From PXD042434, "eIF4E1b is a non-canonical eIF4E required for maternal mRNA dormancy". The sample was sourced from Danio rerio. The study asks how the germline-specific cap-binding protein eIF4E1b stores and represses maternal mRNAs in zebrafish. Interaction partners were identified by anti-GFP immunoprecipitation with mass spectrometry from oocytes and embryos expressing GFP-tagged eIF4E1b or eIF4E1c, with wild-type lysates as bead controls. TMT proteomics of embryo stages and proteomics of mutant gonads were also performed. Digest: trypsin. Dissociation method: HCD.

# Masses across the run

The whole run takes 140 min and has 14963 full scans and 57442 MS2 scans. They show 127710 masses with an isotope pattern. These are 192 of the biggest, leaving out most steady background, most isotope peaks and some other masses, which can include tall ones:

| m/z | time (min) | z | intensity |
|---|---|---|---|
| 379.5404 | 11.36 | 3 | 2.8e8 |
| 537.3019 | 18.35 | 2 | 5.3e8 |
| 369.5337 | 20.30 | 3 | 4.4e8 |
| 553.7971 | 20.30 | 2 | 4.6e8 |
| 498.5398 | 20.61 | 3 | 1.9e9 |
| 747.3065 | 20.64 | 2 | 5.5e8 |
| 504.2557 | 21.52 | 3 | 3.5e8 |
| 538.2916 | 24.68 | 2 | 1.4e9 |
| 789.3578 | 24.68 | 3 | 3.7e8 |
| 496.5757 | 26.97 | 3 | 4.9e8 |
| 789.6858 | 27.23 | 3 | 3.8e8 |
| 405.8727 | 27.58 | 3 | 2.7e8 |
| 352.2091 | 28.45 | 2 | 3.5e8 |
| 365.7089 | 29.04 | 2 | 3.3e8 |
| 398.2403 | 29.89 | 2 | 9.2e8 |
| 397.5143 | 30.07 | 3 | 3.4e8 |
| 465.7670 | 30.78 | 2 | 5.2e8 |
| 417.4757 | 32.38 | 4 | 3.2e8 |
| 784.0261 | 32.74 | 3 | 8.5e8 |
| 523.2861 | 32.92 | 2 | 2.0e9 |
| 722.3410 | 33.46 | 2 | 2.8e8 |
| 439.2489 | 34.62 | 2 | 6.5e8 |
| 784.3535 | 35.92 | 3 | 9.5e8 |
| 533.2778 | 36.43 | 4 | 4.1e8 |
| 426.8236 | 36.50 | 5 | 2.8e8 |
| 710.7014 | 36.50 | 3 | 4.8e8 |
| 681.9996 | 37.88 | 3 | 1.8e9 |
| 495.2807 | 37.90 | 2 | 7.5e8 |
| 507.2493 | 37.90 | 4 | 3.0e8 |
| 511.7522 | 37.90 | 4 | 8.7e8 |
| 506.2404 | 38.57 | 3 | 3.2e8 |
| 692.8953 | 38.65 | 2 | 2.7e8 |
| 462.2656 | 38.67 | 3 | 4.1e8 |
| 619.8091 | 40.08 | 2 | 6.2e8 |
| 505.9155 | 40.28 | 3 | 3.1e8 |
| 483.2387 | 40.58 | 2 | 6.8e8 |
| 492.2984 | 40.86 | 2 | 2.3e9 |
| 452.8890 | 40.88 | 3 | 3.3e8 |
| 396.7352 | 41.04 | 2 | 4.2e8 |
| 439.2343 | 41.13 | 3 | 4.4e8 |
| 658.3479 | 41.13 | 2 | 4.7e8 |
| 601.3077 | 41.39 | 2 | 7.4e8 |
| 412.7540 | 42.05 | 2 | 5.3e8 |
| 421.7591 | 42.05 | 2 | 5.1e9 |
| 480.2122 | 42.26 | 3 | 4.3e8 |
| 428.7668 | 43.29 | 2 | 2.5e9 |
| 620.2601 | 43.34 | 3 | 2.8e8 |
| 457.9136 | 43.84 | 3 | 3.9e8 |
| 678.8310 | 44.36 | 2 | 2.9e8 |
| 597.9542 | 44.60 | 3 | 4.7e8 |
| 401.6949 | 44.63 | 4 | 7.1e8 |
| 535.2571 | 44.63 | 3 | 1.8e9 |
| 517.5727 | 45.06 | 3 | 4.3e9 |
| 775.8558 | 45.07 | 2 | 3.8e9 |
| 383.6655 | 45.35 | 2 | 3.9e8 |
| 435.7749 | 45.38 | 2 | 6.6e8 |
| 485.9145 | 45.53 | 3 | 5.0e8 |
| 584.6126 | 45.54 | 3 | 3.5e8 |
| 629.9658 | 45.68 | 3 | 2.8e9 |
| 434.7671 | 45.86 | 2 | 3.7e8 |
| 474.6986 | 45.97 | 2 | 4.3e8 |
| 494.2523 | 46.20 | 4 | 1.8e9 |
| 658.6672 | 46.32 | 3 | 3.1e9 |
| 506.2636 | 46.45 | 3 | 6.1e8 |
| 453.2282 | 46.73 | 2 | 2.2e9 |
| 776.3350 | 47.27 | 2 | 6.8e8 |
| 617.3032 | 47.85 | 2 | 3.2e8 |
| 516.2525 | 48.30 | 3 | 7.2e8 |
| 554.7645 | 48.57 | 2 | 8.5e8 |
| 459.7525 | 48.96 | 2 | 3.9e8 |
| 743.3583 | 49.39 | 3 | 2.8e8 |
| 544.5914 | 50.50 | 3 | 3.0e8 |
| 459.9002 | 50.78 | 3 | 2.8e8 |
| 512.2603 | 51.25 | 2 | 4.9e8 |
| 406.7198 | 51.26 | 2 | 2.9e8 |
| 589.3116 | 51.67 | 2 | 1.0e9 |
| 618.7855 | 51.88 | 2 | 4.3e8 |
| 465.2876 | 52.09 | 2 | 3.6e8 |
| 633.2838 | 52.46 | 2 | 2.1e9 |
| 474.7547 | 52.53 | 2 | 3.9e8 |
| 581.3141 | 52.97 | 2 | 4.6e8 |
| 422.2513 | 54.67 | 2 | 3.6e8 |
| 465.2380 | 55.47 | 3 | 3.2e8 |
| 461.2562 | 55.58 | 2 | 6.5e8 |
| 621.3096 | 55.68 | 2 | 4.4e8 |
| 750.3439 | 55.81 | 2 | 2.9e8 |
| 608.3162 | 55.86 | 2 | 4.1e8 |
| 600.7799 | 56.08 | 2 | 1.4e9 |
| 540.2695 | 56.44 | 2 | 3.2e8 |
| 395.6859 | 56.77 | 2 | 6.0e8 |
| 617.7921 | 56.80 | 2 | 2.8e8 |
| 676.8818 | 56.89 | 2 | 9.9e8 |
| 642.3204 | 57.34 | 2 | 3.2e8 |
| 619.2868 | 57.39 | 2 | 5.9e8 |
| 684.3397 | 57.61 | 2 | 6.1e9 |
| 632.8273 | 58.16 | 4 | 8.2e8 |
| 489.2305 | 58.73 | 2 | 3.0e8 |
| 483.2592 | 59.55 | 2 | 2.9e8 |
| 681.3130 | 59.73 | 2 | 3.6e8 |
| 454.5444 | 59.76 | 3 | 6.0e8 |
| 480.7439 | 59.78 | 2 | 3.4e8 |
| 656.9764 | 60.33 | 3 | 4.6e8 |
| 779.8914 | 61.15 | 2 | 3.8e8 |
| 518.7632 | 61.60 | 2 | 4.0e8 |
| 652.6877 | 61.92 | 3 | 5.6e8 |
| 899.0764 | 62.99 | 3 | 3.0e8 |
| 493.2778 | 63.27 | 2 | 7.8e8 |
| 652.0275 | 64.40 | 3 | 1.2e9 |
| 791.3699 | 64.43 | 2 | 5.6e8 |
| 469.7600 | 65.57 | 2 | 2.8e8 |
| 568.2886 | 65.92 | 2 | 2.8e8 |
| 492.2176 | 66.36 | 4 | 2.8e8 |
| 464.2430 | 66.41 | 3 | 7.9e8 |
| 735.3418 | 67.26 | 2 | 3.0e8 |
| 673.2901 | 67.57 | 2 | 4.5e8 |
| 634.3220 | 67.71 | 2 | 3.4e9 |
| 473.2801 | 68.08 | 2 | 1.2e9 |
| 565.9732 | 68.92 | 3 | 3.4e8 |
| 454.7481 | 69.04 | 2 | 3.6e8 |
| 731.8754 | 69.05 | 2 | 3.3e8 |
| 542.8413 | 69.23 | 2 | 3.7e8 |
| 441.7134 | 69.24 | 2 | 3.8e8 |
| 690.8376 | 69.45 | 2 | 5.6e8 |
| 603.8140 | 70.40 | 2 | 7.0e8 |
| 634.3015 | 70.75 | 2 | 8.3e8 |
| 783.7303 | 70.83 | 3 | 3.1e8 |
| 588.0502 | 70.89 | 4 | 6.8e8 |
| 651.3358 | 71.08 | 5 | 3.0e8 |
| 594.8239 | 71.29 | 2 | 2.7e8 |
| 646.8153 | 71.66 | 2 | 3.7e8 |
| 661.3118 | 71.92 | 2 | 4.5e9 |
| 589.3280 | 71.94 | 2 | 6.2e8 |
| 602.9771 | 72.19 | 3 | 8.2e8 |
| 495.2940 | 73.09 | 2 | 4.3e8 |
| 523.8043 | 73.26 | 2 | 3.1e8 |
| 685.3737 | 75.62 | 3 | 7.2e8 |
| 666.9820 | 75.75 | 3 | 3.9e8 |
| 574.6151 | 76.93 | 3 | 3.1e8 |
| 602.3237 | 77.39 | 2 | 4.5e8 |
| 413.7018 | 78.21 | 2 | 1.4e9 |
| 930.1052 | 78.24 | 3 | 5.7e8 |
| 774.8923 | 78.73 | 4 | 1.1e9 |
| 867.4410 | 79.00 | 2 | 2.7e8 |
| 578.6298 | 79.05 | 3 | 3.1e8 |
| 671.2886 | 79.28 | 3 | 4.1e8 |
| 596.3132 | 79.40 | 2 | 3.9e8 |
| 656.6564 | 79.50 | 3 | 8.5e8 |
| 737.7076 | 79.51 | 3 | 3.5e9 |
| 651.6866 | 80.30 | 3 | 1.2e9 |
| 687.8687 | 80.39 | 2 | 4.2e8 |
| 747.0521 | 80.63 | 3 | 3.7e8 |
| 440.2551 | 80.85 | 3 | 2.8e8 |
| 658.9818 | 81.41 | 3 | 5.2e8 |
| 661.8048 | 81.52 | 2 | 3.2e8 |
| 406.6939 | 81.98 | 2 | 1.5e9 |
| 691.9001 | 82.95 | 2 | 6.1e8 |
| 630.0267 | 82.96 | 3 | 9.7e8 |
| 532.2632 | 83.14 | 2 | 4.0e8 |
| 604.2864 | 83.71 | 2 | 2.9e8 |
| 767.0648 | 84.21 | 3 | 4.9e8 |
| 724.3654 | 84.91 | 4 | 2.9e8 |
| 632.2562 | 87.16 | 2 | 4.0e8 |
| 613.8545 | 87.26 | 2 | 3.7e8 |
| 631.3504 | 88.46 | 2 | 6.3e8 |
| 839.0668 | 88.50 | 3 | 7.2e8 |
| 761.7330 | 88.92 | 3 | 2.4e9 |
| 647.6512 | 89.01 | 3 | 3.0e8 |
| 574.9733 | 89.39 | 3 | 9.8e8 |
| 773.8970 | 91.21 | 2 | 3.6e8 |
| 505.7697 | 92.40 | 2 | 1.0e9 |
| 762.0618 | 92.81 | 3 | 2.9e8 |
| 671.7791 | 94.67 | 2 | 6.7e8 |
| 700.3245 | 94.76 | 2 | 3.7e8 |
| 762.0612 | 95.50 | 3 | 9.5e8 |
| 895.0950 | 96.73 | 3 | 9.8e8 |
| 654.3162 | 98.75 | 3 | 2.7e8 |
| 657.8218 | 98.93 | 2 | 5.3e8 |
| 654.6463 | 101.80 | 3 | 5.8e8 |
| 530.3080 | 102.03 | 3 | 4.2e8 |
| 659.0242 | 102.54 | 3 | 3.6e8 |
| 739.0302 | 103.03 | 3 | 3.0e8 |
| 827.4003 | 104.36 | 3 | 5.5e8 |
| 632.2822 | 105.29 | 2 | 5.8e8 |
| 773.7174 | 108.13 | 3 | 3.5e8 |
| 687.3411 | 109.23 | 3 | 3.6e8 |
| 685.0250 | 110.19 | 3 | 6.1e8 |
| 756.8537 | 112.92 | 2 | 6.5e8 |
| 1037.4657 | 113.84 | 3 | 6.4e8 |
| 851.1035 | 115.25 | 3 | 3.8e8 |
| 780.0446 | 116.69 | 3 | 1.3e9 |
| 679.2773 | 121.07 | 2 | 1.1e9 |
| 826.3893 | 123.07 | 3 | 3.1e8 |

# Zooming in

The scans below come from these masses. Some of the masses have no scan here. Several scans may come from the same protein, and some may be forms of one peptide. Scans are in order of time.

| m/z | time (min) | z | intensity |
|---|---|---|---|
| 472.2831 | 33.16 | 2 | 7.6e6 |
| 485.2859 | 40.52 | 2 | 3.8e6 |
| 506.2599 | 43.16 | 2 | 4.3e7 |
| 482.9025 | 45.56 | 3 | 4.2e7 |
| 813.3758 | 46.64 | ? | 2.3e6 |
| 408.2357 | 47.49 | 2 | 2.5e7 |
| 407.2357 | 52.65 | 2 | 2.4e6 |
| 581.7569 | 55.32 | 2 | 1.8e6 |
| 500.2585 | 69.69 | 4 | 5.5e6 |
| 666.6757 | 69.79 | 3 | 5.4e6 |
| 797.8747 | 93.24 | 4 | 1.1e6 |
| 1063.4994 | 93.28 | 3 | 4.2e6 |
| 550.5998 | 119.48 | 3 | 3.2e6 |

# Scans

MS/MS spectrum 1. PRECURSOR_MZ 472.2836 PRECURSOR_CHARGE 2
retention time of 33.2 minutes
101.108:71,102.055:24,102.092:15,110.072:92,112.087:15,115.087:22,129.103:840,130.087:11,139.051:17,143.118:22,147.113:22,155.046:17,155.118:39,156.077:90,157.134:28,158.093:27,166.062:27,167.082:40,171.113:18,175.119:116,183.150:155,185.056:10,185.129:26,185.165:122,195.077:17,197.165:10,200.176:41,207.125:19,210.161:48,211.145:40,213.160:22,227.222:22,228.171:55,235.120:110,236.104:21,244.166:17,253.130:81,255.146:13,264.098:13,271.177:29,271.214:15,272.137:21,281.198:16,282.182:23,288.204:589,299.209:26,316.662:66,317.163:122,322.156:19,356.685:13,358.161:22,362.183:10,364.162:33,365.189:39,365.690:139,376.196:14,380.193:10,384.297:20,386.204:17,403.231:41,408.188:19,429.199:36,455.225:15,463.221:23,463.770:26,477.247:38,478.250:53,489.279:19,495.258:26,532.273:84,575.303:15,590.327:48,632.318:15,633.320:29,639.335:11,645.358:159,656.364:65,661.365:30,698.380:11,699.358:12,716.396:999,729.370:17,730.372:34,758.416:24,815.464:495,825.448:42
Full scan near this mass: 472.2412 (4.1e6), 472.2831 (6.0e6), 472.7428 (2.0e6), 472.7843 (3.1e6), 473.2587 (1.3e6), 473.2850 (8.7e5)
What each peak is: a1+ (101.108) | Imm-E (102.055) | Imm-R-NH3 (112.087) | VA-CO internal (143.118) | AI-CO internal (157.134) | y1-NH3+ (158.093) | VA internal (171.113) | y1+ (175.119) | AI internal (185.129) | a2+ (200.176) | b2-H2O+ (210.161) | b2-NH3+ (211.145) | b2+ (228.171) | y2-NH3+ (271.177) | a3+ (271.214) | b3-H2O+ (281.198) | b3-NH3+ (282.182) | y2+ (288.204) | b3+ (299.209) | IED internal (358.161) | y3-NH3+ (386.204) | y3+ (403.231) | AIED internal (429.199) | precursor-NH3++ (463.770) | y4+ (532.273) | b6-NH3+ (639.335) | y5+ (645.358) | b6+ (656.364) | y6-H2O+ (698.380) | y6+ (716.396) | y7+ (815.464)
Assignment: KVAIEDLR (99%)
Source protein: Tudor domain-containing 6 (tdrd6, F1R237)

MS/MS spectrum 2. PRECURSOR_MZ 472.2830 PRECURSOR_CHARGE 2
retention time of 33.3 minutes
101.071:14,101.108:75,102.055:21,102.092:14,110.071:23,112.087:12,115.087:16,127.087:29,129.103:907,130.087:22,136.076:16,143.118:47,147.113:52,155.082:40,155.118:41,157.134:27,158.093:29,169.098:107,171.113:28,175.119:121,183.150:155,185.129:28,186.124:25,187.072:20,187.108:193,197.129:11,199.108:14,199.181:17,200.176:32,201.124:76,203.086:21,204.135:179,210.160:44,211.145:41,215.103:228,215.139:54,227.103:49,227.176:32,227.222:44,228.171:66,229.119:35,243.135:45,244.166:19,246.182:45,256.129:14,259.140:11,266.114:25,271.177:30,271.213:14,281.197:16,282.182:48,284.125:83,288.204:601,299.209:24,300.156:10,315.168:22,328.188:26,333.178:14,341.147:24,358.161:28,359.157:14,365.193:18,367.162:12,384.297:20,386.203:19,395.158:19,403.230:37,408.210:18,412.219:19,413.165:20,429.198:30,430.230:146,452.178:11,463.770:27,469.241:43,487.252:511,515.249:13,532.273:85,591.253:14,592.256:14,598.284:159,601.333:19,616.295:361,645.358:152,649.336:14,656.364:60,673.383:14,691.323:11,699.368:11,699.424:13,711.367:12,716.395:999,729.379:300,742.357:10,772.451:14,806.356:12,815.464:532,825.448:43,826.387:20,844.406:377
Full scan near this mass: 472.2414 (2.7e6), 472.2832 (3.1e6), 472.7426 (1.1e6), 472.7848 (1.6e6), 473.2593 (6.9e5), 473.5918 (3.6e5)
The same precursor as scan 1 and at about the same time. Shared peaks include that scan's b6+, y1+, y2+, y3+, y4+, y5+, y6+ and y7+.
What each peak is: a1+ (101.108) | Imm-E (102.055) | Imm-R-NH3 (112.087) | y1-NH3+ (158.093) | y1+ (175.119) | a2+ (200.176) | b2-H2O+ (210.160) | b2-NH3+ (211.145) | b2+ (228.171) | y2-NH3+ (271.177) | a3+ (271.213) | b3-H2O+ (281.197) | b3-NH3+ (282.182) | y2+ (288.204) | b3+ (299.209) | IED internal (358.161) | y3-NH3+ (386.203) | y3+ (403.230) | AIED internal (429.198) | precursor-NH3++ (463.770) | y4-NH3+ (515.249) | y4+ (532.273) | y5+ (645.358) | b6+ (656.364) | y6-NH3+ (699.368) | y6+ (716.395) | y7+ (815.464)
Assignment: KVAIEDLR (99%)
Source protein: Tudor domain-containing 6 (tdrd6, F1R237)
Probable second peptide in the scan: VDIEGPEGK (2+), giving y1+ (147.113) | y2+ (204.135) | b2+ (215.103) | b3+ (328.188) | y3+ (333.178) | y4+ (430.230) | y5+ (487.252) | y6+ (616.295) | y7+ (729.379) | y8+ (844.406)

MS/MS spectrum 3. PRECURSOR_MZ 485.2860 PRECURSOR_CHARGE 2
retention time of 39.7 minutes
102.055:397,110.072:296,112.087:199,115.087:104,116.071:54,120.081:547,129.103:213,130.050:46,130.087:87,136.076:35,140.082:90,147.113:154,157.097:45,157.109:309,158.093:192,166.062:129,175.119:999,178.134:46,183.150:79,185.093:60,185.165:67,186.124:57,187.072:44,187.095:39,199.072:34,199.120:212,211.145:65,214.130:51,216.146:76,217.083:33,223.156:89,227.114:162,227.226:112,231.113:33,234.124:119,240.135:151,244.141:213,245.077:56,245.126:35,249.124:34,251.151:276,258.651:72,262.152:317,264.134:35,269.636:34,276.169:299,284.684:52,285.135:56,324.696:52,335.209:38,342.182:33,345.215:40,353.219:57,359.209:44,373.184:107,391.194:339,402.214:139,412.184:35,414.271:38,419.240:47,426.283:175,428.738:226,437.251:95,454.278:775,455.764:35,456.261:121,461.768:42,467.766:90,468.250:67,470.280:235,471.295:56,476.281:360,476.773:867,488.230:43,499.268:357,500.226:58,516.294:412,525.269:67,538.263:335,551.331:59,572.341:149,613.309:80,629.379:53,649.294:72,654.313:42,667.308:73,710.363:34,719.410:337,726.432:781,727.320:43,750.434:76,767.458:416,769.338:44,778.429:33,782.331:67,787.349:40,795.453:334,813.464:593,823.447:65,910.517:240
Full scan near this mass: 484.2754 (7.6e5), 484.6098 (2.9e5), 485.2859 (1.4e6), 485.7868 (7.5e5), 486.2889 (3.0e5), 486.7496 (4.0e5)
What each peak is: Imm-R-NH3 (112.087) | Imm-F (120.081) | SP-CO internal (157.097) | y1-H2O+ (157.109) | y1-NH3+ (158.093) | y1+ (175.119) | PL-CO internal (183.150) | SP internal (185.093) | PL internal (211.145) | a2+ (216.146) | b2-NH3+ (227.114) | b2+ (244.141) | y4++ (258.651) | b5++ (276.169) | b6++ (324.696) | PPF internal (342.182) | y3-NH3+ (402.214) | y3+ (419.240) | a4+ (426.283) | b4-NH3+ (437.251) | b4+ (454.278) | precursor-H2O++ (476.281) | precursor-NH3++ (476.773) | y4-NH3+ (499.268) | y4+ (516.294) | b5+ (551.331) | y5+ (629.379) | y6+ (726.432) | a7+ (767.458) | b7-NH3+ (778.429) | b7+ (795.453) | y7+ (813.464)
Assignment: RSPLPPFR (99%)
Source protein: Tudor domain-containing 6 (tdrd6, F1R237)
Probable second peptide in the scan: EKIDGEDEFESR (3+), giving y2+ (262.152) | y3+ (391.194) | y4+ (538.263) | y5+ (667.308) | y6+ (782.331) | b7+ (787.349)

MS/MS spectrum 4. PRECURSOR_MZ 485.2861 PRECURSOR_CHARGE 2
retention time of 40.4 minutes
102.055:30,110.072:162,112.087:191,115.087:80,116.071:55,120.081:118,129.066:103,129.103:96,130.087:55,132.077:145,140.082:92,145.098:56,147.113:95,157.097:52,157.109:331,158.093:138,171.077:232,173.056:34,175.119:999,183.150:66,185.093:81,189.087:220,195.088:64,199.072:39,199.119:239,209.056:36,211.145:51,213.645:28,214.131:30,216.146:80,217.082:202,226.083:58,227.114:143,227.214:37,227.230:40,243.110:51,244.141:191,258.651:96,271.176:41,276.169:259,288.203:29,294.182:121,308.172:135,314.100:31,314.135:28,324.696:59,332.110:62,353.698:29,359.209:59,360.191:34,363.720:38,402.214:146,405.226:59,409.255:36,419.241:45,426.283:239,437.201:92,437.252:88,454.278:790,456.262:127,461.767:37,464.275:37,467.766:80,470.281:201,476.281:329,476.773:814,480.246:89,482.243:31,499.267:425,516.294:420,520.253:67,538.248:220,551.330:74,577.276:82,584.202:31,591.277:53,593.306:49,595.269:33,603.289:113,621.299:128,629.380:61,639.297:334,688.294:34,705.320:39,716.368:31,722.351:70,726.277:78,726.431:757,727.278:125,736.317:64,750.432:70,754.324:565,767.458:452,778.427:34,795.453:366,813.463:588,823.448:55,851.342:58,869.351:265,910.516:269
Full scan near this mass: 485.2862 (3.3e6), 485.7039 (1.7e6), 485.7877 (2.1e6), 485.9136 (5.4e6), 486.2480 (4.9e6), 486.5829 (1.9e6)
The same precursor as scan 3. Shared peaks include that scan's b7+, y1+, y3+, y4+, y4++, y5+, y6+ and y7+.
What each peak is: Imm-R-NH3 (112.087) | Imm-F (120.081) | SP-CO internal (157.097) | y1-H2O+ (157.109) | y1-NH3+ (158.093) | y1+ (175.119) | PL-CO internal (183.150) | SP internal (185.093) | PL internal (211.145) | a2+ (216.146) | b2-NH3+ (227.114) | b2+ (244.141) | y4++ (258.651) | b5++ (276.169) | b6++ (324.696) | y6++ (363.720) | y3-NH3+ (402.214) | y3+ (419.241) | a4+ (426.283) | b4-NH3+ (437.252) | b4+ (454.278) | precursor-H2O++ (476.281) | precursor-NH3++ (476.773) | y4-NH3+ (499.267) | y4+ (516.294) | b5+ (551.330) | y5+ (629.380) | y6+ (726.431) | a7+ (767.458) | b7-NH3+ (778.427) | b7+ (795.453) | y7+ (813.463)
Assignment: RSPLPPFR (99%)
Source protein: Tudor domain-containing 6 (tdrd6, F1R237)

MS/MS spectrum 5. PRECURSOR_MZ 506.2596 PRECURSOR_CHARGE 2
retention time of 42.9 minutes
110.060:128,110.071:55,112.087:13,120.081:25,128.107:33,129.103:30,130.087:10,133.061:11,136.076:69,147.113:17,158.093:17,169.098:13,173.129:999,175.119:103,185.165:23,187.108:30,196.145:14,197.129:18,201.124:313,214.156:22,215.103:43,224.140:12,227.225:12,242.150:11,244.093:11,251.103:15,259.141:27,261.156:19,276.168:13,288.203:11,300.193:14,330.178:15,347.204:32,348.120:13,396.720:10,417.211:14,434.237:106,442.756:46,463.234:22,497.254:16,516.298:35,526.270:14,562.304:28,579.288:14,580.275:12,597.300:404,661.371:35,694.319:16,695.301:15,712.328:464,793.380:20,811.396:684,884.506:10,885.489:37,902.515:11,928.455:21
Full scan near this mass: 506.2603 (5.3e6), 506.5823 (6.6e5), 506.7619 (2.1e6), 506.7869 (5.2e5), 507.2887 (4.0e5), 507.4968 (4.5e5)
What each peak is: Imm-R-NH3 (112.087) | Imm-Y (136.076) | y1-NH3+ (158.093) | a2+ (173.129) | y1+ (175.119) | VD-CO internal (187.108) | b2+ (201.124) | VD internal (215.103) | YS internal (251.103) | y2-NH3+ (259.141) | y2+ (276.168) | b3+ (300.193) | y3-NH3+ (330.178) | y3+ (347.204) | y4-NH3+ (417.211) | y4+ (434.237) | precursor-H2O++ (497.254) | y5-H2O+ (579.288) | y5-NH3+ (580.275) | y5+ (597.300) | y6-H2O+ (694.319) | y6-NH3+ (695.301) | y6+ (712.328) | y7-H2O+ (793.380) | y7+ (811.396)
Assignment: SIVDYSATR (99%)
Source protein: Tudor domain-containing 6 (tdrd6, F1R237)

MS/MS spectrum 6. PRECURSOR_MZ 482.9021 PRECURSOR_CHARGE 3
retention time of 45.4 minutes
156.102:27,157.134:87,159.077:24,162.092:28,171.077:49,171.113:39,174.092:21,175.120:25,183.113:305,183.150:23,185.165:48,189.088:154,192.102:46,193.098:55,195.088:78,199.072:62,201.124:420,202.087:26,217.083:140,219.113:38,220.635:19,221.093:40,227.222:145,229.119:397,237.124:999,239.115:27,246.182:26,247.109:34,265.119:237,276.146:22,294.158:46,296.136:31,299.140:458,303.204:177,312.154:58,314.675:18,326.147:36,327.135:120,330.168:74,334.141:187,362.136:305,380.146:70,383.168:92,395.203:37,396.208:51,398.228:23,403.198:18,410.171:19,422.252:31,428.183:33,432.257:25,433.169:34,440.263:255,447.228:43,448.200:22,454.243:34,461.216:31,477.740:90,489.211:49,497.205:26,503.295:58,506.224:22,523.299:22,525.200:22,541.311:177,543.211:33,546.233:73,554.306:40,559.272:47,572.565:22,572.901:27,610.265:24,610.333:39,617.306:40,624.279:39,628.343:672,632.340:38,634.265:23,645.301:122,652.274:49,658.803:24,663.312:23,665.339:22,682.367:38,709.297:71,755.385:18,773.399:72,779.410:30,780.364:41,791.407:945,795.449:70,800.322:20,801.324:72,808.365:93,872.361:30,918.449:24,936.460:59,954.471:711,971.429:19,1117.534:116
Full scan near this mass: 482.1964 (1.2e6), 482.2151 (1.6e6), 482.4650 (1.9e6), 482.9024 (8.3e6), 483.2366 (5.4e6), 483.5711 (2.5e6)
What each peak is: ST-H2O internal (171.077) | ST internal (189.088) | HG internal (195.088) | DT-H2O internal (199.072) | a2+ (201.124) | DT internal (217.083) | y4++ (220.635) | b2+ (229.119) | TY-CO internal (237.124) | TH internal (239.115) | y2+ (246.182) | TY-H2O internal (247.109) | TY internal (265.119) | HGV internal (294.158) | THG internal (296.136) | YY-CO internal (299.140) | y3+ (303.204) | b3-H2O+ (312.154) | y6++ (314.675) | STH internal (326.147) | YY internal (327.135) | b3+ (330.168) | DTY-H2O internal (362.136) | DTY internal (380.146) | STHG internal (383.168) | THGV internal (395.203) | y7++ (396.208) | TYY-H2O internal (410.171) | y4-H2O+ (422.252) | TYY internal (428.183) | y4+ (440.263) | y8++ (477.740) | YSTH internal (489.211) | y5-H2O+ (523.299) | y5+ (541.311) | DTYY internal (543.211) | y9++ (559.272) | y6-H2O+ (610.333) | y6+ (628.343) | y7-H2O+ (773.399) | y7+ (791.407) | y8-H2O+ (936.460) | y8+ (954.471) | y9+ (1117.534)
Assignment: LDTYYYSTHGVK (99%)
Source protein: Tudor domain-containing 6 (tdrd6, F1R237)

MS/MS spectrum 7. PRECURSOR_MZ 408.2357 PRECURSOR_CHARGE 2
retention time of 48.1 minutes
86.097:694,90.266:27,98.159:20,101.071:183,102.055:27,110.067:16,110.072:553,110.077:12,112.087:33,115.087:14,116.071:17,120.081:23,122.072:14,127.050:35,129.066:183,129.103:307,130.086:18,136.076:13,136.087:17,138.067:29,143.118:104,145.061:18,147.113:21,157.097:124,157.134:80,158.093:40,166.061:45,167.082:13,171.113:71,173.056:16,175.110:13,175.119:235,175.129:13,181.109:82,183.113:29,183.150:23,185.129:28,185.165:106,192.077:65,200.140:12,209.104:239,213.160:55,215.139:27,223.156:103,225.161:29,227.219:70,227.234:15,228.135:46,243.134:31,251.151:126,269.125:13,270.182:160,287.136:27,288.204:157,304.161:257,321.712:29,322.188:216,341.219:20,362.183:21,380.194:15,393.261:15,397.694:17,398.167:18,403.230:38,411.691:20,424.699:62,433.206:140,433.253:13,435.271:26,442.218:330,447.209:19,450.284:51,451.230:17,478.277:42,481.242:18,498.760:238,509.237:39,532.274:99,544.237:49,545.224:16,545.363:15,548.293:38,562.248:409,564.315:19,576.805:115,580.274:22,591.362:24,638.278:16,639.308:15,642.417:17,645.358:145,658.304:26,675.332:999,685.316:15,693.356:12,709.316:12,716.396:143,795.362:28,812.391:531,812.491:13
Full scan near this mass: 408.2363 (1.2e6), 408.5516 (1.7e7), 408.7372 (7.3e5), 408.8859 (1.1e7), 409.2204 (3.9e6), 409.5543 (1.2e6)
Against scan 2, this peptide measures about 128.09 Da lighter. The peaks in common include that scan's y1+, y2+, y3+, y4+, y5+ and y6+. Shifted by that mass: scan 2's b3+ to 171.113 (b2+ here).
What each peak is: Imm-L/I (86.097) | Imm-E (102.055) | Imm-R-NH3 (112.087) | a2+ (143.118) | y1-NH3+ (158.093) | b2+ (171.113) | y1+ (175.119) | y2+ (288.204) | y3+ (403.230) | y4+ (532.274) | y5+ (645.358) | y6+ (716.396)
Assignment: VAIEDLR (85%)
Source protein: Tudor domain-containing 6 (tdrd6, F1R237)
Probable second peptide in the scan: AGVLAHLEEER (3+), giving b2+ (129.066) | b3+ (228.135) | y2+ (304.161) | b4+ (341.219) | y3+ (433.206) | y4+ (562.248) | y5+ (675.332) | y6+ (812.391)

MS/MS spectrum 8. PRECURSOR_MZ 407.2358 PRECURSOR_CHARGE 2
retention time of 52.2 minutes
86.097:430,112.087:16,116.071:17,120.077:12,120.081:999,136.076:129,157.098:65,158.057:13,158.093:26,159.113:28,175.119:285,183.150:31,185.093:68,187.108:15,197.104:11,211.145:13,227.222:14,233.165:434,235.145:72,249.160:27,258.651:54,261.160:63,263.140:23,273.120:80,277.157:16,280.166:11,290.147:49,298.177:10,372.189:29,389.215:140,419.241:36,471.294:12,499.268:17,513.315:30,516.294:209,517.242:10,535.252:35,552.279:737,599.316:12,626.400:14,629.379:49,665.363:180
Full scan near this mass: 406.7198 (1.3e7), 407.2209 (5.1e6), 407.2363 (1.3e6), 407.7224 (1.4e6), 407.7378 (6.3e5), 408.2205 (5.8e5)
What each peak is: Imm-L/I (86.097) | Imm-R-NH3 (112.087) | Imm-F (120.081) | a2+ (157.098) | y1-NH3+ (158.093) | y1+ (175.119) | PL-CO internal (183.150) | b2+ (185.093) | PL internal (211.145) | y4++ (258.651) | b3-H2O+ (280.166) | b3+ (298.177) | y3+ (419.241) | y4-NH3+ (499.268) | y4+ (516.294) | y5+ (629.379)
Assignment: SPLPPFR (50%)
Source protein: Tudor domain-containing 6 (tdrd6, F1R237), if the peptide is right

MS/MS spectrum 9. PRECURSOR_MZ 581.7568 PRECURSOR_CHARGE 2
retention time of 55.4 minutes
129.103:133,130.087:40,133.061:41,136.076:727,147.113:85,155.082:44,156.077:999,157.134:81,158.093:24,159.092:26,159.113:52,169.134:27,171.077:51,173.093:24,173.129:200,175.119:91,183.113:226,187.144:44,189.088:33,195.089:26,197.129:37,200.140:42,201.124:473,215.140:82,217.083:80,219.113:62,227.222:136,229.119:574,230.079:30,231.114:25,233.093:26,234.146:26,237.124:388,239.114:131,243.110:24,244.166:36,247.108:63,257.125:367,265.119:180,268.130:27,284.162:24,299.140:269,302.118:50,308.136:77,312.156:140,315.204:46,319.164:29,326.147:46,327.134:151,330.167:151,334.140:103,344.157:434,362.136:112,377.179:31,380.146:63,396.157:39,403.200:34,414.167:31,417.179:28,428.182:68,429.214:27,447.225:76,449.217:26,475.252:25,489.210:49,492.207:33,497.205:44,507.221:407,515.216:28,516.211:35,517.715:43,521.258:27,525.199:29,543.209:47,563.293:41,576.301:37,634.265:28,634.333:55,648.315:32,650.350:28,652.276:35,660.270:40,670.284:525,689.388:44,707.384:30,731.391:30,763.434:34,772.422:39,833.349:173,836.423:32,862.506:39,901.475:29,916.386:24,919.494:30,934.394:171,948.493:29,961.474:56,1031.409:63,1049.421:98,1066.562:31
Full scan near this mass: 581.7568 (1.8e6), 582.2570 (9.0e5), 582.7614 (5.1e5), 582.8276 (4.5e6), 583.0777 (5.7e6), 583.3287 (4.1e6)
Relative to scan 6, the neutral mass is about 284.19 Da lighter. Recurring here: that scan's b2+ and b3+. Shifted by that mass: that scan's y4+ to 156.077 (y1+ here), y5+ to 257.125 (y2+ here), y6+ to 344.157 (y3+ here), y7+ to 507.221 (y4+ here), y8+ to 670.284 (y5+ here).
What each peak is: Imm-Y (136.076) | y1+ (156.077) | ST-H2O internal (171.077) | ST internal (189.088) | a2+ (201.124) | DT internal (217.083) | b2+ (229.119) | TY-CO internal (237.124) | y2-H2O+ (239.114) | TY-H2O internal (247.108) | y2+ (257.125) | TY internal (265.119) | YY-CO internal (299.140) | b3-H2O+ (312.156) | y3-H2O+ (326.147) | YY internal (327.134) | b3+ (330.167) | y3+ (344.157) | DTY-H2O internal (362.136) | DTY internal (380.146) | YYS-H2O internal (396.157) | YYS internal (414.167) | y6++ (417.179) | TYY internal (428.182) | y4-H2O+ (489.210) | y4+ (507.221) | YYST internal (515.216) | y8-H2O++ (516.211) | DTYY internal (543.209) | y5-H2O+ (652.276) | y5+ (670.284) | y6+ (833.349) | y7-H2O+ (916.386) | y7+ (934.394) | y8-H2O+ (1031.409) | y8+ (1049.421)
Assignment: LDTYYYSTH (99%)
Source protein: Tudor domain-containing 6 (tdrd6, F1R237)

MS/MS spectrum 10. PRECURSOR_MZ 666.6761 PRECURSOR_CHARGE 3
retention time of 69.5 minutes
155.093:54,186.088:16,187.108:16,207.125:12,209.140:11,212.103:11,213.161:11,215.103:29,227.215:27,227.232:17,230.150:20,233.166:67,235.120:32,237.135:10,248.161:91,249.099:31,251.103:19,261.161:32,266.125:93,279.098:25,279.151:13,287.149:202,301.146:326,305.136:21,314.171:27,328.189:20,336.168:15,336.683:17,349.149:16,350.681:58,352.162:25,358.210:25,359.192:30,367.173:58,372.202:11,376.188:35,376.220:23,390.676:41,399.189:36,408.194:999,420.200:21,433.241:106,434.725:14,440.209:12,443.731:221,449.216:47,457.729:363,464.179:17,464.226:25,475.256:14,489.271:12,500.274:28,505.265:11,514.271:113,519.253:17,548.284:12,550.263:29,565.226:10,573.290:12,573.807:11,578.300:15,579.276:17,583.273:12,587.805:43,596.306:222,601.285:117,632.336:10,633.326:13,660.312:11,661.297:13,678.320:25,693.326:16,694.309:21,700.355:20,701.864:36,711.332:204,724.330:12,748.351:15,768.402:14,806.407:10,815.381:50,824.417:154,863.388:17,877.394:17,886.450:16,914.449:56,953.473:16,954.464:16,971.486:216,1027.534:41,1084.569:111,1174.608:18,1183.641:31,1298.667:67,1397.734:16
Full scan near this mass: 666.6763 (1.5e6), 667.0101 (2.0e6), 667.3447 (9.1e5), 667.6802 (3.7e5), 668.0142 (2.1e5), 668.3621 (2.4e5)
What each peak is: GQ internal (186.088) | VD-CO internal (187.108) | PH-CO internal (207.125) | HV-CO internal (209.140) | VL internal (213.161) | VD internal (215.103) | y2-H2O+ (230.150) | LF-CO internal (233.166) | PH internal (235.120) | HV internal (237.135) | y2+ (248.161) | b2-NH3+ (249.099) | DY-CO internal (251.103) | LF internal (261.161) | b2+ (266.125) | DY internal (279.098) | b5++ (301.146) | VDV internal (314.171) | DVL internal (328.189) | TPH internal (336.168) | YGQ internal (349.149) | b6++ (350.681) | HVD internal (352.162) | y3-H2O+ (358.210) | y3-NH3+ (359.192) | b3+ (367.173) | FID internal (376.188) | y3+ (376.220) | b7-H2O++ (399.189) | b7++ (408.194) | y4+ (433.241) | b8-NH3++ (449.216) | b8++ (457.729) | DYGQ internal (464.179) | b4+ (464.226) | DVLF internal (475.256) | LFID internal (489.271) | b9-H2O++ (505.265) | b9++ (514.271) | PHVDV internal (548.284) | a5+ (573.290) | y5-H2O+ (578.300) | y5-NH3+ (579.276) | b5-H2O+ (583.273) | b10++ (587.805) | y5+ (596.306) | b5+ (601.285) | y6-H2O+ (693.326) | y6-NH3+ (694.309) | b6+ (700.355) | b12++ (701.864) | y6+ (711.332) | y7-H2O+ (806.407) | b7+ (815.381) | y7+ (824.417) | a8+ (886.450) | b8+ (914.449) | y8-H2O+ (953.473) | y8-NH3+ (954.464) | y8+ (971.486) | b9+ (1027.534) | y9+ (1084.569) | b10+ (1174.608) | y10+ (1183.641) | y11+ (1298.667) | y12+ (1397.734)
Assignment: HQTPHVDVLFIDYGQTK (99%)
Source protein: Tudor domain-containing 6 (tdrd6, F1R237)

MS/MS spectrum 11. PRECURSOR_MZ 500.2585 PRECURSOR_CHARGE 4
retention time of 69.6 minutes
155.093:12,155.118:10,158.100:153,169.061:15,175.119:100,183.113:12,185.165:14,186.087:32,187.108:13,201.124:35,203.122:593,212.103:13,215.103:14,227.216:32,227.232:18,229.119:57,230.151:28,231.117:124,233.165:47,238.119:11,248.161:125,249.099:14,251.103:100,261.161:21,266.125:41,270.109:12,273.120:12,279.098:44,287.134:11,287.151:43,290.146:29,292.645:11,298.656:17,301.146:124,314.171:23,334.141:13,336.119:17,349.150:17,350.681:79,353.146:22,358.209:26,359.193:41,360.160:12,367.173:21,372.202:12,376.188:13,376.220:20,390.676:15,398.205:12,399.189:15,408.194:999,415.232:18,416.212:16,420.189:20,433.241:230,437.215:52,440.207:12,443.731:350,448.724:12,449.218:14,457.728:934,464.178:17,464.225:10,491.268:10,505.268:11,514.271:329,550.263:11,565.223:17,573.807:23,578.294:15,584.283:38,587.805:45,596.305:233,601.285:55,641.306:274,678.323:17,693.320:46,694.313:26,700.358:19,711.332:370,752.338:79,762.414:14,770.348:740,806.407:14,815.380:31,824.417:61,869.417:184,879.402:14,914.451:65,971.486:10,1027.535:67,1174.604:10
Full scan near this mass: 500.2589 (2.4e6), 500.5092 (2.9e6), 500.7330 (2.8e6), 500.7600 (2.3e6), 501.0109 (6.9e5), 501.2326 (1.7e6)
Same neutral mass as scan 10, at another charge and at about the same time. Shared peaks include that scan's b10++, y2+, y3+, y4+, y5+, y6+, y7+ and y8+.
What each peak is: GQ internal (186.087) | VD-CO internal (187.108) | ID-CO internal (201.124) | VD internal (215.103) | ID internal (229.119) | y2-H2O+ (230.151) | LF-CO internal (233.165) | y2+ (248.161) | b2-NH3+ (249.099) | DY-CO internal (251.103) | LF internal (261.161) | b2+ (266.125) | DY internal (279.098) | GQT internal (287.134) | y5-NH3++ (290.146) | y5++ (298.656) | b5++ (301.146) | VDV internal (314.171) | DYG internal (336.119) | YGQ internal (349.150) | b6++ (350.681) | y3-H2O+ (358.209) | y3-NH3+ (359.193) | b3+ (367.173) | FID internal (376.188) | y3+ (376.220) | b7-H2O++ (399.189) | b7++ (408.194) | y4-H2O+ (415.232) | y4-NH3+ (416.212) | y4+ (433.241) | b8-H2O++ (448.724) | b8-NH3++ (449.218) | b8++ (457.728) | DYGQ internal (464.178) | b4+ (464.225) | b9-H2O++ (505.268) | b9++ (514.271) | b10++ (587.805) | y5+ (596.305) | b5+ (601.285) | y6-H2O+ (693.320) | y6-NH3+ (694.313) | b6+ (700.358) | y6+ (711.332) | y7-H2O+ (806.407) | b7+ (815.380) | y7+ (824.417) | b8+ (914.451) | y8+ (971.486) | b9+ (1027.535) | b10+ (1174.604)
Assignment: HQTPHVDVLFIDYGQTK (99%)
Source protein: Tudor domain-containing 6 (tdrd6, F1R237)
Probable second peptide in the scan: MVEGFFDR (2+), giving y1+ (175.119) | b2+ (231.117) | b3+ (360.160) | y3+ (437.215) | y4+ (584.283) | y5+ (641.306) | y6+ (770.348) | y7+ (869.417)

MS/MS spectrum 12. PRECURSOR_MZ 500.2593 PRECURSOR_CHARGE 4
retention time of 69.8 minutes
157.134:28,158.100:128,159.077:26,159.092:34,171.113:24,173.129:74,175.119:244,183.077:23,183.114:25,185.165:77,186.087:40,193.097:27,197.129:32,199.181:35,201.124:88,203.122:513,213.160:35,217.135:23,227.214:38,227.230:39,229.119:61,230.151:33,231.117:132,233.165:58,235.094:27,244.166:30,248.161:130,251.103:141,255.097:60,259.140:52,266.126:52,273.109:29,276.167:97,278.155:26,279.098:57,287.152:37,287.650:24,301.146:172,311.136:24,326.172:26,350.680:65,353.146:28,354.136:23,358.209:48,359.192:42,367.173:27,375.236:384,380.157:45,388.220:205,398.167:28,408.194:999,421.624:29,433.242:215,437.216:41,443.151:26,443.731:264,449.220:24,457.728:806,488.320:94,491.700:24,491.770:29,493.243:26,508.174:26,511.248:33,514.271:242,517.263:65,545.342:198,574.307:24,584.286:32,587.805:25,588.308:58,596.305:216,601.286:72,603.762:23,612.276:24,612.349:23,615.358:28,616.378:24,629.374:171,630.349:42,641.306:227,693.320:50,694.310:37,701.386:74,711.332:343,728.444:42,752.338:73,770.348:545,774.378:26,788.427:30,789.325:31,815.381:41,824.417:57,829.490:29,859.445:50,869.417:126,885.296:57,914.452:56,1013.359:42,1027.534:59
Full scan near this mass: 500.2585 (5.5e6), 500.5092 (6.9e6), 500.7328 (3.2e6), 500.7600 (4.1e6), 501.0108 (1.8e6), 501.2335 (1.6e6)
The same neutral mass as scan 10, in a different charge state and at about the same time. Shared peaks include that scan's b9+, b9++, b10++, y2+, y4+, y5+, y6+ and y7+.
What each peak is: VL-CO internal (185.165) | GQ internal (186.087) | ID-CO internal (201.124) | VL internal (213.160) | ID internal (229.119) | y2-H2O+ (230.151) | y2+ (248.161) | DY-CO internal (251.103) | b2+ (266.126) | DY internal (279.098) | b5++ (301.146) | b6++ (350.680) | y3-H2O+ (358.209) | y3-NH3+ (359.192) | b3+ (367.173) | b7++ (408.194) | y4+ (433.242) | b8-NH3++ (449.220) | b8++ (457.728) | b9++ (514.271) | b15+++ (584.286) | b10++ (587.805) | y5+ (596.305) | b5+ (601.286) | y6-H2O+ (693.320) | y6-NH3+ (694.310) | y6+ (711.332) | b7+ (815.381) | y7+ (824.417) | b8+ (914.452) | b9+ (1027.534)
Assignment: HQTPHVDVLFIDYGQTK (99%)
Source protein: Tudor domain-containing 6 (tdrd6, F1R237)
Probable second peptide in the scan: MVEGFFDR (2+), giving y1+ (175.119) | b2+ (231.117) | y3+ (437.216) | y5+ (641.306) | y6+ (770.348) | y7+ (869.417)

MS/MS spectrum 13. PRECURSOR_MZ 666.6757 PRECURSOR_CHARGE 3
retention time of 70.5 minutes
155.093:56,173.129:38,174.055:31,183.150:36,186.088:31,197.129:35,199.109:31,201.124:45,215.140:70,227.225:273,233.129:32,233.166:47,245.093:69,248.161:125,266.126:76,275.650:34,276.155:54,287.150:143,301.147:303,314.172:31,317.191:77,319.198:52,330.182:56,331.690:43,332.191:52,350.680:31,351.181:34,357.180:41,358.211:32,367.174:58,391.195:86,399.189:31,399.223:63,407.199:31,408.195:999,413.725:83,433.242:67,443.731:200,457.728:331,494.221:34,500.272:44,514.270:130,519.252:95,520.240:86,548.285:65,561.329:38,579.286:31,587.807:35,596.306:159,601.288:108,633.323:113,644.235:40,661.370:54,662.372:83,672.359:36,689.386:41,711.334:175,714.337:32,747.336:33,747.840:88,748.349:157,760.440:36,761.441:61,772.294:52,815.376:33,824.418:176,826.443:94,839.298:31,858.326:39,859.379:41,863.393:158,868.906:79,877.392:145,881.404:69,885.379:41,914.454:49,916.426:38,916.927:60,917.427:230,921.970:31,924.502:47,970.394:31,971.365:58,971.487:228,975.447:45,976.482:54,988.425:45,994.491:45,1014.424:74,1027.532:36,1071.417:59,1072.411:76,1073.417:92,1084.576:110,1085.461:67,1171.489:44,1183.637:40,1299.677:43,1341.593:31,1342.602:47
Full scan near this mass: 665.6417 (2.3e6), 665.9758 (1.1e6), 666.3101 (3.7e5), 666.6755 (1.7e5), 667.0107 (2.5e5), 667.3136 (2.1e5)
Same neutral mass as scan 11, in a different charge state. The peaks in common include scan 11's b9++, b10++, y2+, y4+, y5+, y6+, y7+ and y8+.
What each peak is: GQ internal (186.088) | TP internal (199.109) | y2+ (248.161) | b2+ (266.126) | b5++ (301.147) | VDV internal (314.172) | b6++ (350.680) | y3-H2O+ (358.211) | b3+ (367.174) | b7-H2O++ (399.189) | b7++ (408.195) | y4+ (433.242) | b8++ (457.728) | b9++ (514.270) | PHVDV internal (548.285) | b10++ (587.807) | y5+ (596.306) | b5+ (601.288) | PHVDVL internal (661.370) | y6+ (711.334) | b7+ (815.376) | y7+ (824.418) | b8+ (914.454) | y16-H2O++ (921.970) | y8+ (971.487) | b9+ (1027.532) | y9+ (1084.576) | y10+ (1183.637)
Assignment: HQTPHVDVLFIDYGQTK (99%)
Source protein: Tudor domain-containing 6 (tdrd6, F1R237)

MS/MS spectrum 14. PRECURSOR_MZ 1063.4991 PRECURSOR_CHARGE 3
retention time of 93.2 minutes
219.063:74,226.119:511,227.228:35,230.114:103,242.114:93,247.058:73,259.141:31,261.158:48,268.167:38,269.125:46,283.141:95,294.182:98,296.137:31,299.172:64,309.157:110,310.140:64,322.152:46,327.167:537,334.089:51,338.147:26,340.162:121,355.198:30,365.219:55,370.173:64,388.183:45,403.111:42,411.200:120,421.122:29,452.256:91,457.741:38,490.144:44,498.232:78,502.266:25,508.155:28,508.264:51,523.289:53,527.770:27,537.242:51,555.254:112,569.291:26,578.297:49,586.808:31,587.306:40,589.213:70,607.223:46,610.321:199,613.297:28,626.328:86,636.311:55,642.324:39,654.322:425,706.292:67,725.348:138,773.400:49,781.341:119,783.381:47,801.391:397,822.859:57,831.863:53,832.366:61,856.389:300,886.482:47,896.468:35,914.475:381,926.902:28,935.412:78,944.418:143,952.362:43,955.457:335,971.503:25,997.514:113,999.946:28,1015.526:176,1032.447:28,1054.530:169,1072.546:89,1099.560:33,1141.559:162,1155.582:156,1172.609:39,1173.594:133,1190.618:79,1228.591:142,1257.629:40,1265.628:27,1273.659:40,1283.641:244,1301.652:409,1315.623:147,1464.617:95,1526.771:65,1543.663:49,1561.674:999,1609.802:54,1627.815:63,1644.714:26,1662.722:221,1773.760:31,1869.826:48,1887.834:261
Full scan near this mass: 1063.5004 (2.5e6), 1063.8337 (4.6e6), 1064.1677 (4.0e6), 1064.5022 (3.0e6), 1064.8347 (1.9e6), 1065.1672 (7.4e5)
What each peak is: PC[+45.9877]-CO internal (219.063) | QP internal (226.119) | TQ internal (230.114) | PC[+45.9877] internal (247.058) | FL internal (261.158) | b6-H2O++ (269.125) | y2+ (294.182) | HAS internal (296.137) | TQP-H2O internal (309.157) | b3-H2O+ (322.152) | TQP internal (327.167) | PC[+45.9877]S internal (334.089) | b3+ (340.162) | y3+ (365.219) | TGTQ internal (388.183) | b4+ (411.200) | PC[+45.9877]SS internal (421.122) | y4+ (452.256) | b9++ (457.741) | b5+ (498.232) | PC[+45.9877]SSS internal (508.155) | b10++ (508.264) | y5+ (523.289) | y10++ (527.770) | b6-H2O+ (537.242) | b6+ (555.254) | b12-H2O++ (578.297) | b12++ (587.306) | PC[+45.9877]SSSV internal (607.223) | y6+ (610.321) | a7+ (626.328) | b7-H2O+ (636.311) | b13-H2O++ (642.324) | b7+ (654.322) | y7+ (725.348) | a8+ (773.400) | y15++ (781.341) | b8-H2O+ (783.381) | b8+ (801.391) | y16-H2O++ (822.859) | y16++ (831.863) | y16++ 13C (832.366) | y8+ (856.389) | a9+ (886.482) | b9-H2O+ (896.468) | b9+ (914.475) | y18-H2O++ (935.412) | y18++ (944.418) | y9+ (955.457) | b10-H2O+ (997.514) | y19-NH3++ (999.946) | b10+ (1015.526) | y10+ (1054.530) | b11+ (1072.546) | y11+ (1141.559) | b12-H2O+ (1155.582) | b12+ (1173.594) | y12+ (1228.591) | a13+ (1273.659) | b13-H2O+ (1283.641) | b13+ (1301.652) | y13+ (1315.623) | y14+ (1464.617) | b15+ (1526.771) | y15-H2O+ (1543.663) | y15+ (1561.674) | b16-H2O+ (1609.802) | b16+ (1627.815) | y16-H2O+ (1644.714) | y16+ (1662.722) | y17-NH3+ (1773.760) | y18-H2O+ (1869.826) | y18+ (1887.834)
Assignment: TTHASGVFLTGTQPQTPC[+45.9877]SSSVVMDSASAFK (90%)
Source protein: Tudor domain-containing 6 (tdrd6, F1R237)

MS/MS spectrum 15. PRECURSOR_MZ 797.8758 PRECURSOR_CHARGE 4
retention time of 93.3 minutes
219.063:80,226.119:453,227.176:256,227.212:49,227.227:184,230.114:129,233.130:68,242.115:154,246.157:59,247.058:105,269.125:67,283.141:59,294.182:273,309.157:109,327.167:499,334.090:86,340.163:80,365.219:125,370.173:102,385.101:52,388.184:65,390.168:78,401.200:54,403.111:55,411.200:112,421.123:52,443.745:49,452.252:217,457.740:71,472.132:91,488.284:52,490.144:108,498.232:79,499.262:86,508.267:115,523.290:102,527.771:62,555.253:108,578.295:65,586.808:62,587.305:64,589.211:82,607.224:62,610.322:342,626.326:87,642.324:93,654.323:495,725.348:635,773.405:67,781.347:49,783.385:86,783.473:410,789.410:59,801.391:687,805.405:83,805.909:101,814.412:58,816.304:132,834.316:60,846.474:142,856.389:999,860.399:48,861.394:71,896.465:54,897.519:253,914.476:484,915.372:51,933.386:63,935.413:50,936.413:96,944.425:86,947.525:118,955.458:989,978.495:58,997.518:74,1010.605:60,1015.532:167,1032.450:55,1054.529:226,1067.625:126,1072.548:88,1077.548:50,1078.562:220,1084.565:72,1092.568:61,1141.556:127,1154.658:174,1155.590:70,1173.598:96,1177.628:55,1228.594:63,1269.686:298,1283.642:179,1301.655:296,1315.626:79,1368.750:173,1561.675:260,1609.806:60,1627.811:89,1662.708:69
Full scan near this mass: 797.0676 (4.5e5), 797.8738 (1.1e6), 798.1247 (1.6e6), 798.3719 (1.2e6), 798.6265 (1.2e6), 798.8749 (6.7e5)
Same neutral mass as scan 14, in a different charge state and at about the same time. Recurring here: that scan's y10+, y10++, y11+, y12+, y13+, y15+, y15++ and y18++.
What each peak is: PC[+45.9877]-CO internal (219.063) | QP internal (226.119) | TQ internal (230.114) | PC[+45.9877] internal (247.058) | b6-H2O++ (269.125) | y2+ (294.182) | TQP-H2O internal (309.157) | TQP internal (327.167) | PC[+45.9877]S internal (334.090) | b3+ (340.163) | y3+ (365.219) | TGTQ internal (388.184) | b8++ (401.200) | b4+ (411.200) | PC[+45.9877]SS internal (421.123) | y4+ (452.252) | b9++ (457.740) | b5+ (498.232) | b10-H2O++ (499.262) | b10++ (508.267) | y5+ (523.290) | y10++ (527.771) | b6+ (555.253) | b12-H2O++ (578.295) | b12++ (587.305) | PC[+45.9877]SSSV internal (607.224) | y6+ (610.322) | a7+ (626.326) | b13-H2O++ (642.324) | b7+ (654.323) | y7+ (725.348) | y15++ (781.347) | b8-H2O+ (783.385) | b8+ (801.391) | b16-H2O++ (805.405) | b16-H2O++ 13C (805.909) | b16++ (814.412) | y8+ (856.389) | b9-H2O+ (896.465) | b9+ (914.476) | y18-H2O++ (935.413) | y18++ (944.425) | y9+ (955.458) | b10-H2O+ (997.518) | b10+ (1015.532) | y10+ (1054.529) | b11+ (1072.548) | y11+ (1141.556) | b12-H2O+ (1155.590) | b12+ (1173.598) | y12+ (1228.594) | b13-H2O+ (1283.642) | b13+ (1301.655) | y13+ (1315.626) | y15+ (1561.675) | b16-H2O+ (1609.806) | b16+ (1627.811)
Assignment: TTHASGVFLTGTQPQTPC[+45.9877]SSSVVMDSASAFK (90%)
Source protein: Tudor domain-containing 6 (tdrd6, F1R237)

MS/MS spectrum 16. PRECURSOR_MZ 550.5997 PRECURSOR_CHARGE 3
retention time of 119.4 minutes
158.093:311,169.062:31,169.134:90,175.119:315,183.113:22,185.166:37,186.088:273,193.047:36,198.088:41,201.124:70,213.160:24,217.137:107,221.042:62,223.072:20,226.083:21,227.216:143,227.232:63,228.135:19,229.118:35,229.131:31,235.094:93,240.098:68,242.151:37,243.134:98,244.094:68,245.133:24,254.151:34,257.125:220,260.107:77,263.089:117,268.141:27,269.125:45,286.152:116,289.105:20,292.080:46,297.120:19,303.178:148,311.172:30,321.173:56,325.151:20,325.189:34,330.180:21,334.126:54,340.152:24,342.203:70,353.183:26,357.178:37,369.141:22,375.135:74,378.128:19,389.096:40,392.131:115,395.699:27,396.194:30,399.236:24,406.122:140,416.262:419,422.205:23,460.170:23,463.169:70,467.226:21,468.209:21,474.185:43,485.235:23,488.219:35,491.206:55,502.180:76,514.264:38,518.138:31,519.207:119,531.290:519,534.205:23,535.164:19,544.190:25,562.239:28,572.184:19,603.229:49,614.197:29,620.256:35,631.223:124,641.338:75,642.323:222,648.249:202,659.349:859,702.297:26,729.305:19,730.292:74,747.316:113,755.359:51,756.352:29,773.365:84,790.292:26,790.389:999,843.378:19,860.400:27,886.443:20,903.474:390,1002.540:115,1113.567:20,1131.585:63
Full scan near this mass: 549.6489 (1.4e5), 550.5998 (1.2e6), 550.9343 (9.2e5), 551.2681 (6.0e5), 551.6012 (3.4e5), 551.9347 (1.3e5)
What each peak is: a2+ (158.093) | b2-NH3+ (169.062) | y1+ (175.119) | VL-CO internal (185.166) | b2+ (186.088) | AC[+45.9877]-CO internal (193.047) | EV-CO internal (201.124) | VL internal (213.160) | LM-CO internal (217.137) | AC[+45.9877] internal (221.042) | EV internal (229.118) | a3+ (229.131) | C[+45.9877]L-CO internal (235.094) | b3-NH3+ (240.098) | IQ internal (242.151) | LE internal (243.134) | QD internal (244.094) | LM internal (245.133) | b3+ (257.125) | MQ internal (260.107) | C[+45.9877]L internal (263.089) | y2-NH3+ (286.152) | AAC[+45.9877] internal (292.080) | y2+ (303.178) | y5-H2O++ (321.173) | y5++ (330.180) | AC[+45.9877]L internal (334.126) | LEV internal (342.203) | QDI internal (357.178) | MQD internal (375.135) | a4+ (378.128) | b4-NH3+ (389.096) | C[+45.9877]LE internal (392.131) | y6++ (395.699) | y3-NH3+ (399.236) | b4+ (406.122) | y3+ (416.262) | AC[+45.9877]LE internal (463.169) | QDIQ internal (485.235) | LMQD internal (488.219) | b5-NH3+ (502.180) | y4-NH3+ (514.264) | b5+ (519.207) | y4+ (531.290) | a6+ (620.256) | b6-NH3+ (631.223) | y5-H2O+ (641.338) | y5-NH3+ (642.323) | b6+ (648.249) | y5+ (659.349) | b7-H2O+ (729.305) | b7-NH3+ (730.292) | b7+ (747.316) | y6-NH3+ (773.365) | y6+ (790.389) | b8-NH3+ (843.378) | b8+ (860.400) | y7-NH3+ (886.443) | y7+ (903.474) | y8+ (1002.540) | y9-H2O+ (1113.567) | y9+ (1131.585)
Assignment: NAAC[+45.9877]LEVLMQDIQR (90%)
Source protein: Tudor domain-containing 6 (tdrd6, F1R237)

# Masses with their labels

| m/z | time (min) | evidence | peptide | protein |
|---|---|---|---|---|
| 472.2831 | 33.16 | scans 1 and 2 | KVAIEDLR | tdrd6 |
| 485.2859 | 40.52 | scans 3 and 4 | RSPLPPFR | tdrd6 |
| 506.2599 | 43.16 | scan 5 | SIVDYSATR | tdrd6 |
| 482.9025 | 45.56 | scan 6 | LDTYYYSTHGVK | tdrd6 |
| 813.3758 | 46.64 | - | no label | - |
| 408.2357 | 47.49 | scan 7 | VAIEDLR | tdrd6 |
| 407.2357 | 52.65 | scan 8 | SPLPPFR (only a guess) | tdrd6, if the peptide is right |
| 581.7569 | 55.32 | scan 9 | LDTYYYSTH | tdrd6 |
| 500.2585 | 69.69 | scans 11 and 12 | HQTPHVDVLFIDYGQTK | tdrd6 |
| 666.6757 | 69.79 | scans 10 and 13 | HQTPHVDVLFIDYGQTK | tdrd6 |
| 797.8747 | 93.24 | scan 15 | TTHASGVFLTGTQPQTPC[+45.9877]SSSVVMDSASAFK | tdrd6 |
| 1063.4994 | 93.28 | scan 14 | TTHASGVFLTGTQPQTPC[+45.9877]SSSVVMDSASAFK | tdrd6 |
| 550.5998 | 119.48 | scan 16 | NAAC[+45.9877]LEVLMQDIQR | tdrd6 |

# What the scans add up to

- Scans 1, 2, 3, 4, 5, 6, 7, 9, 10, 11, 12, 13, 14, 15 and 16: 9 peptides of Tudor domain-containing 6 (tdrd6, F1R237). These scans cover residues 662-670, 676-706, 736-749, 783-807 and 906-925 of its 2117 residues. Scan 8 may belong here too.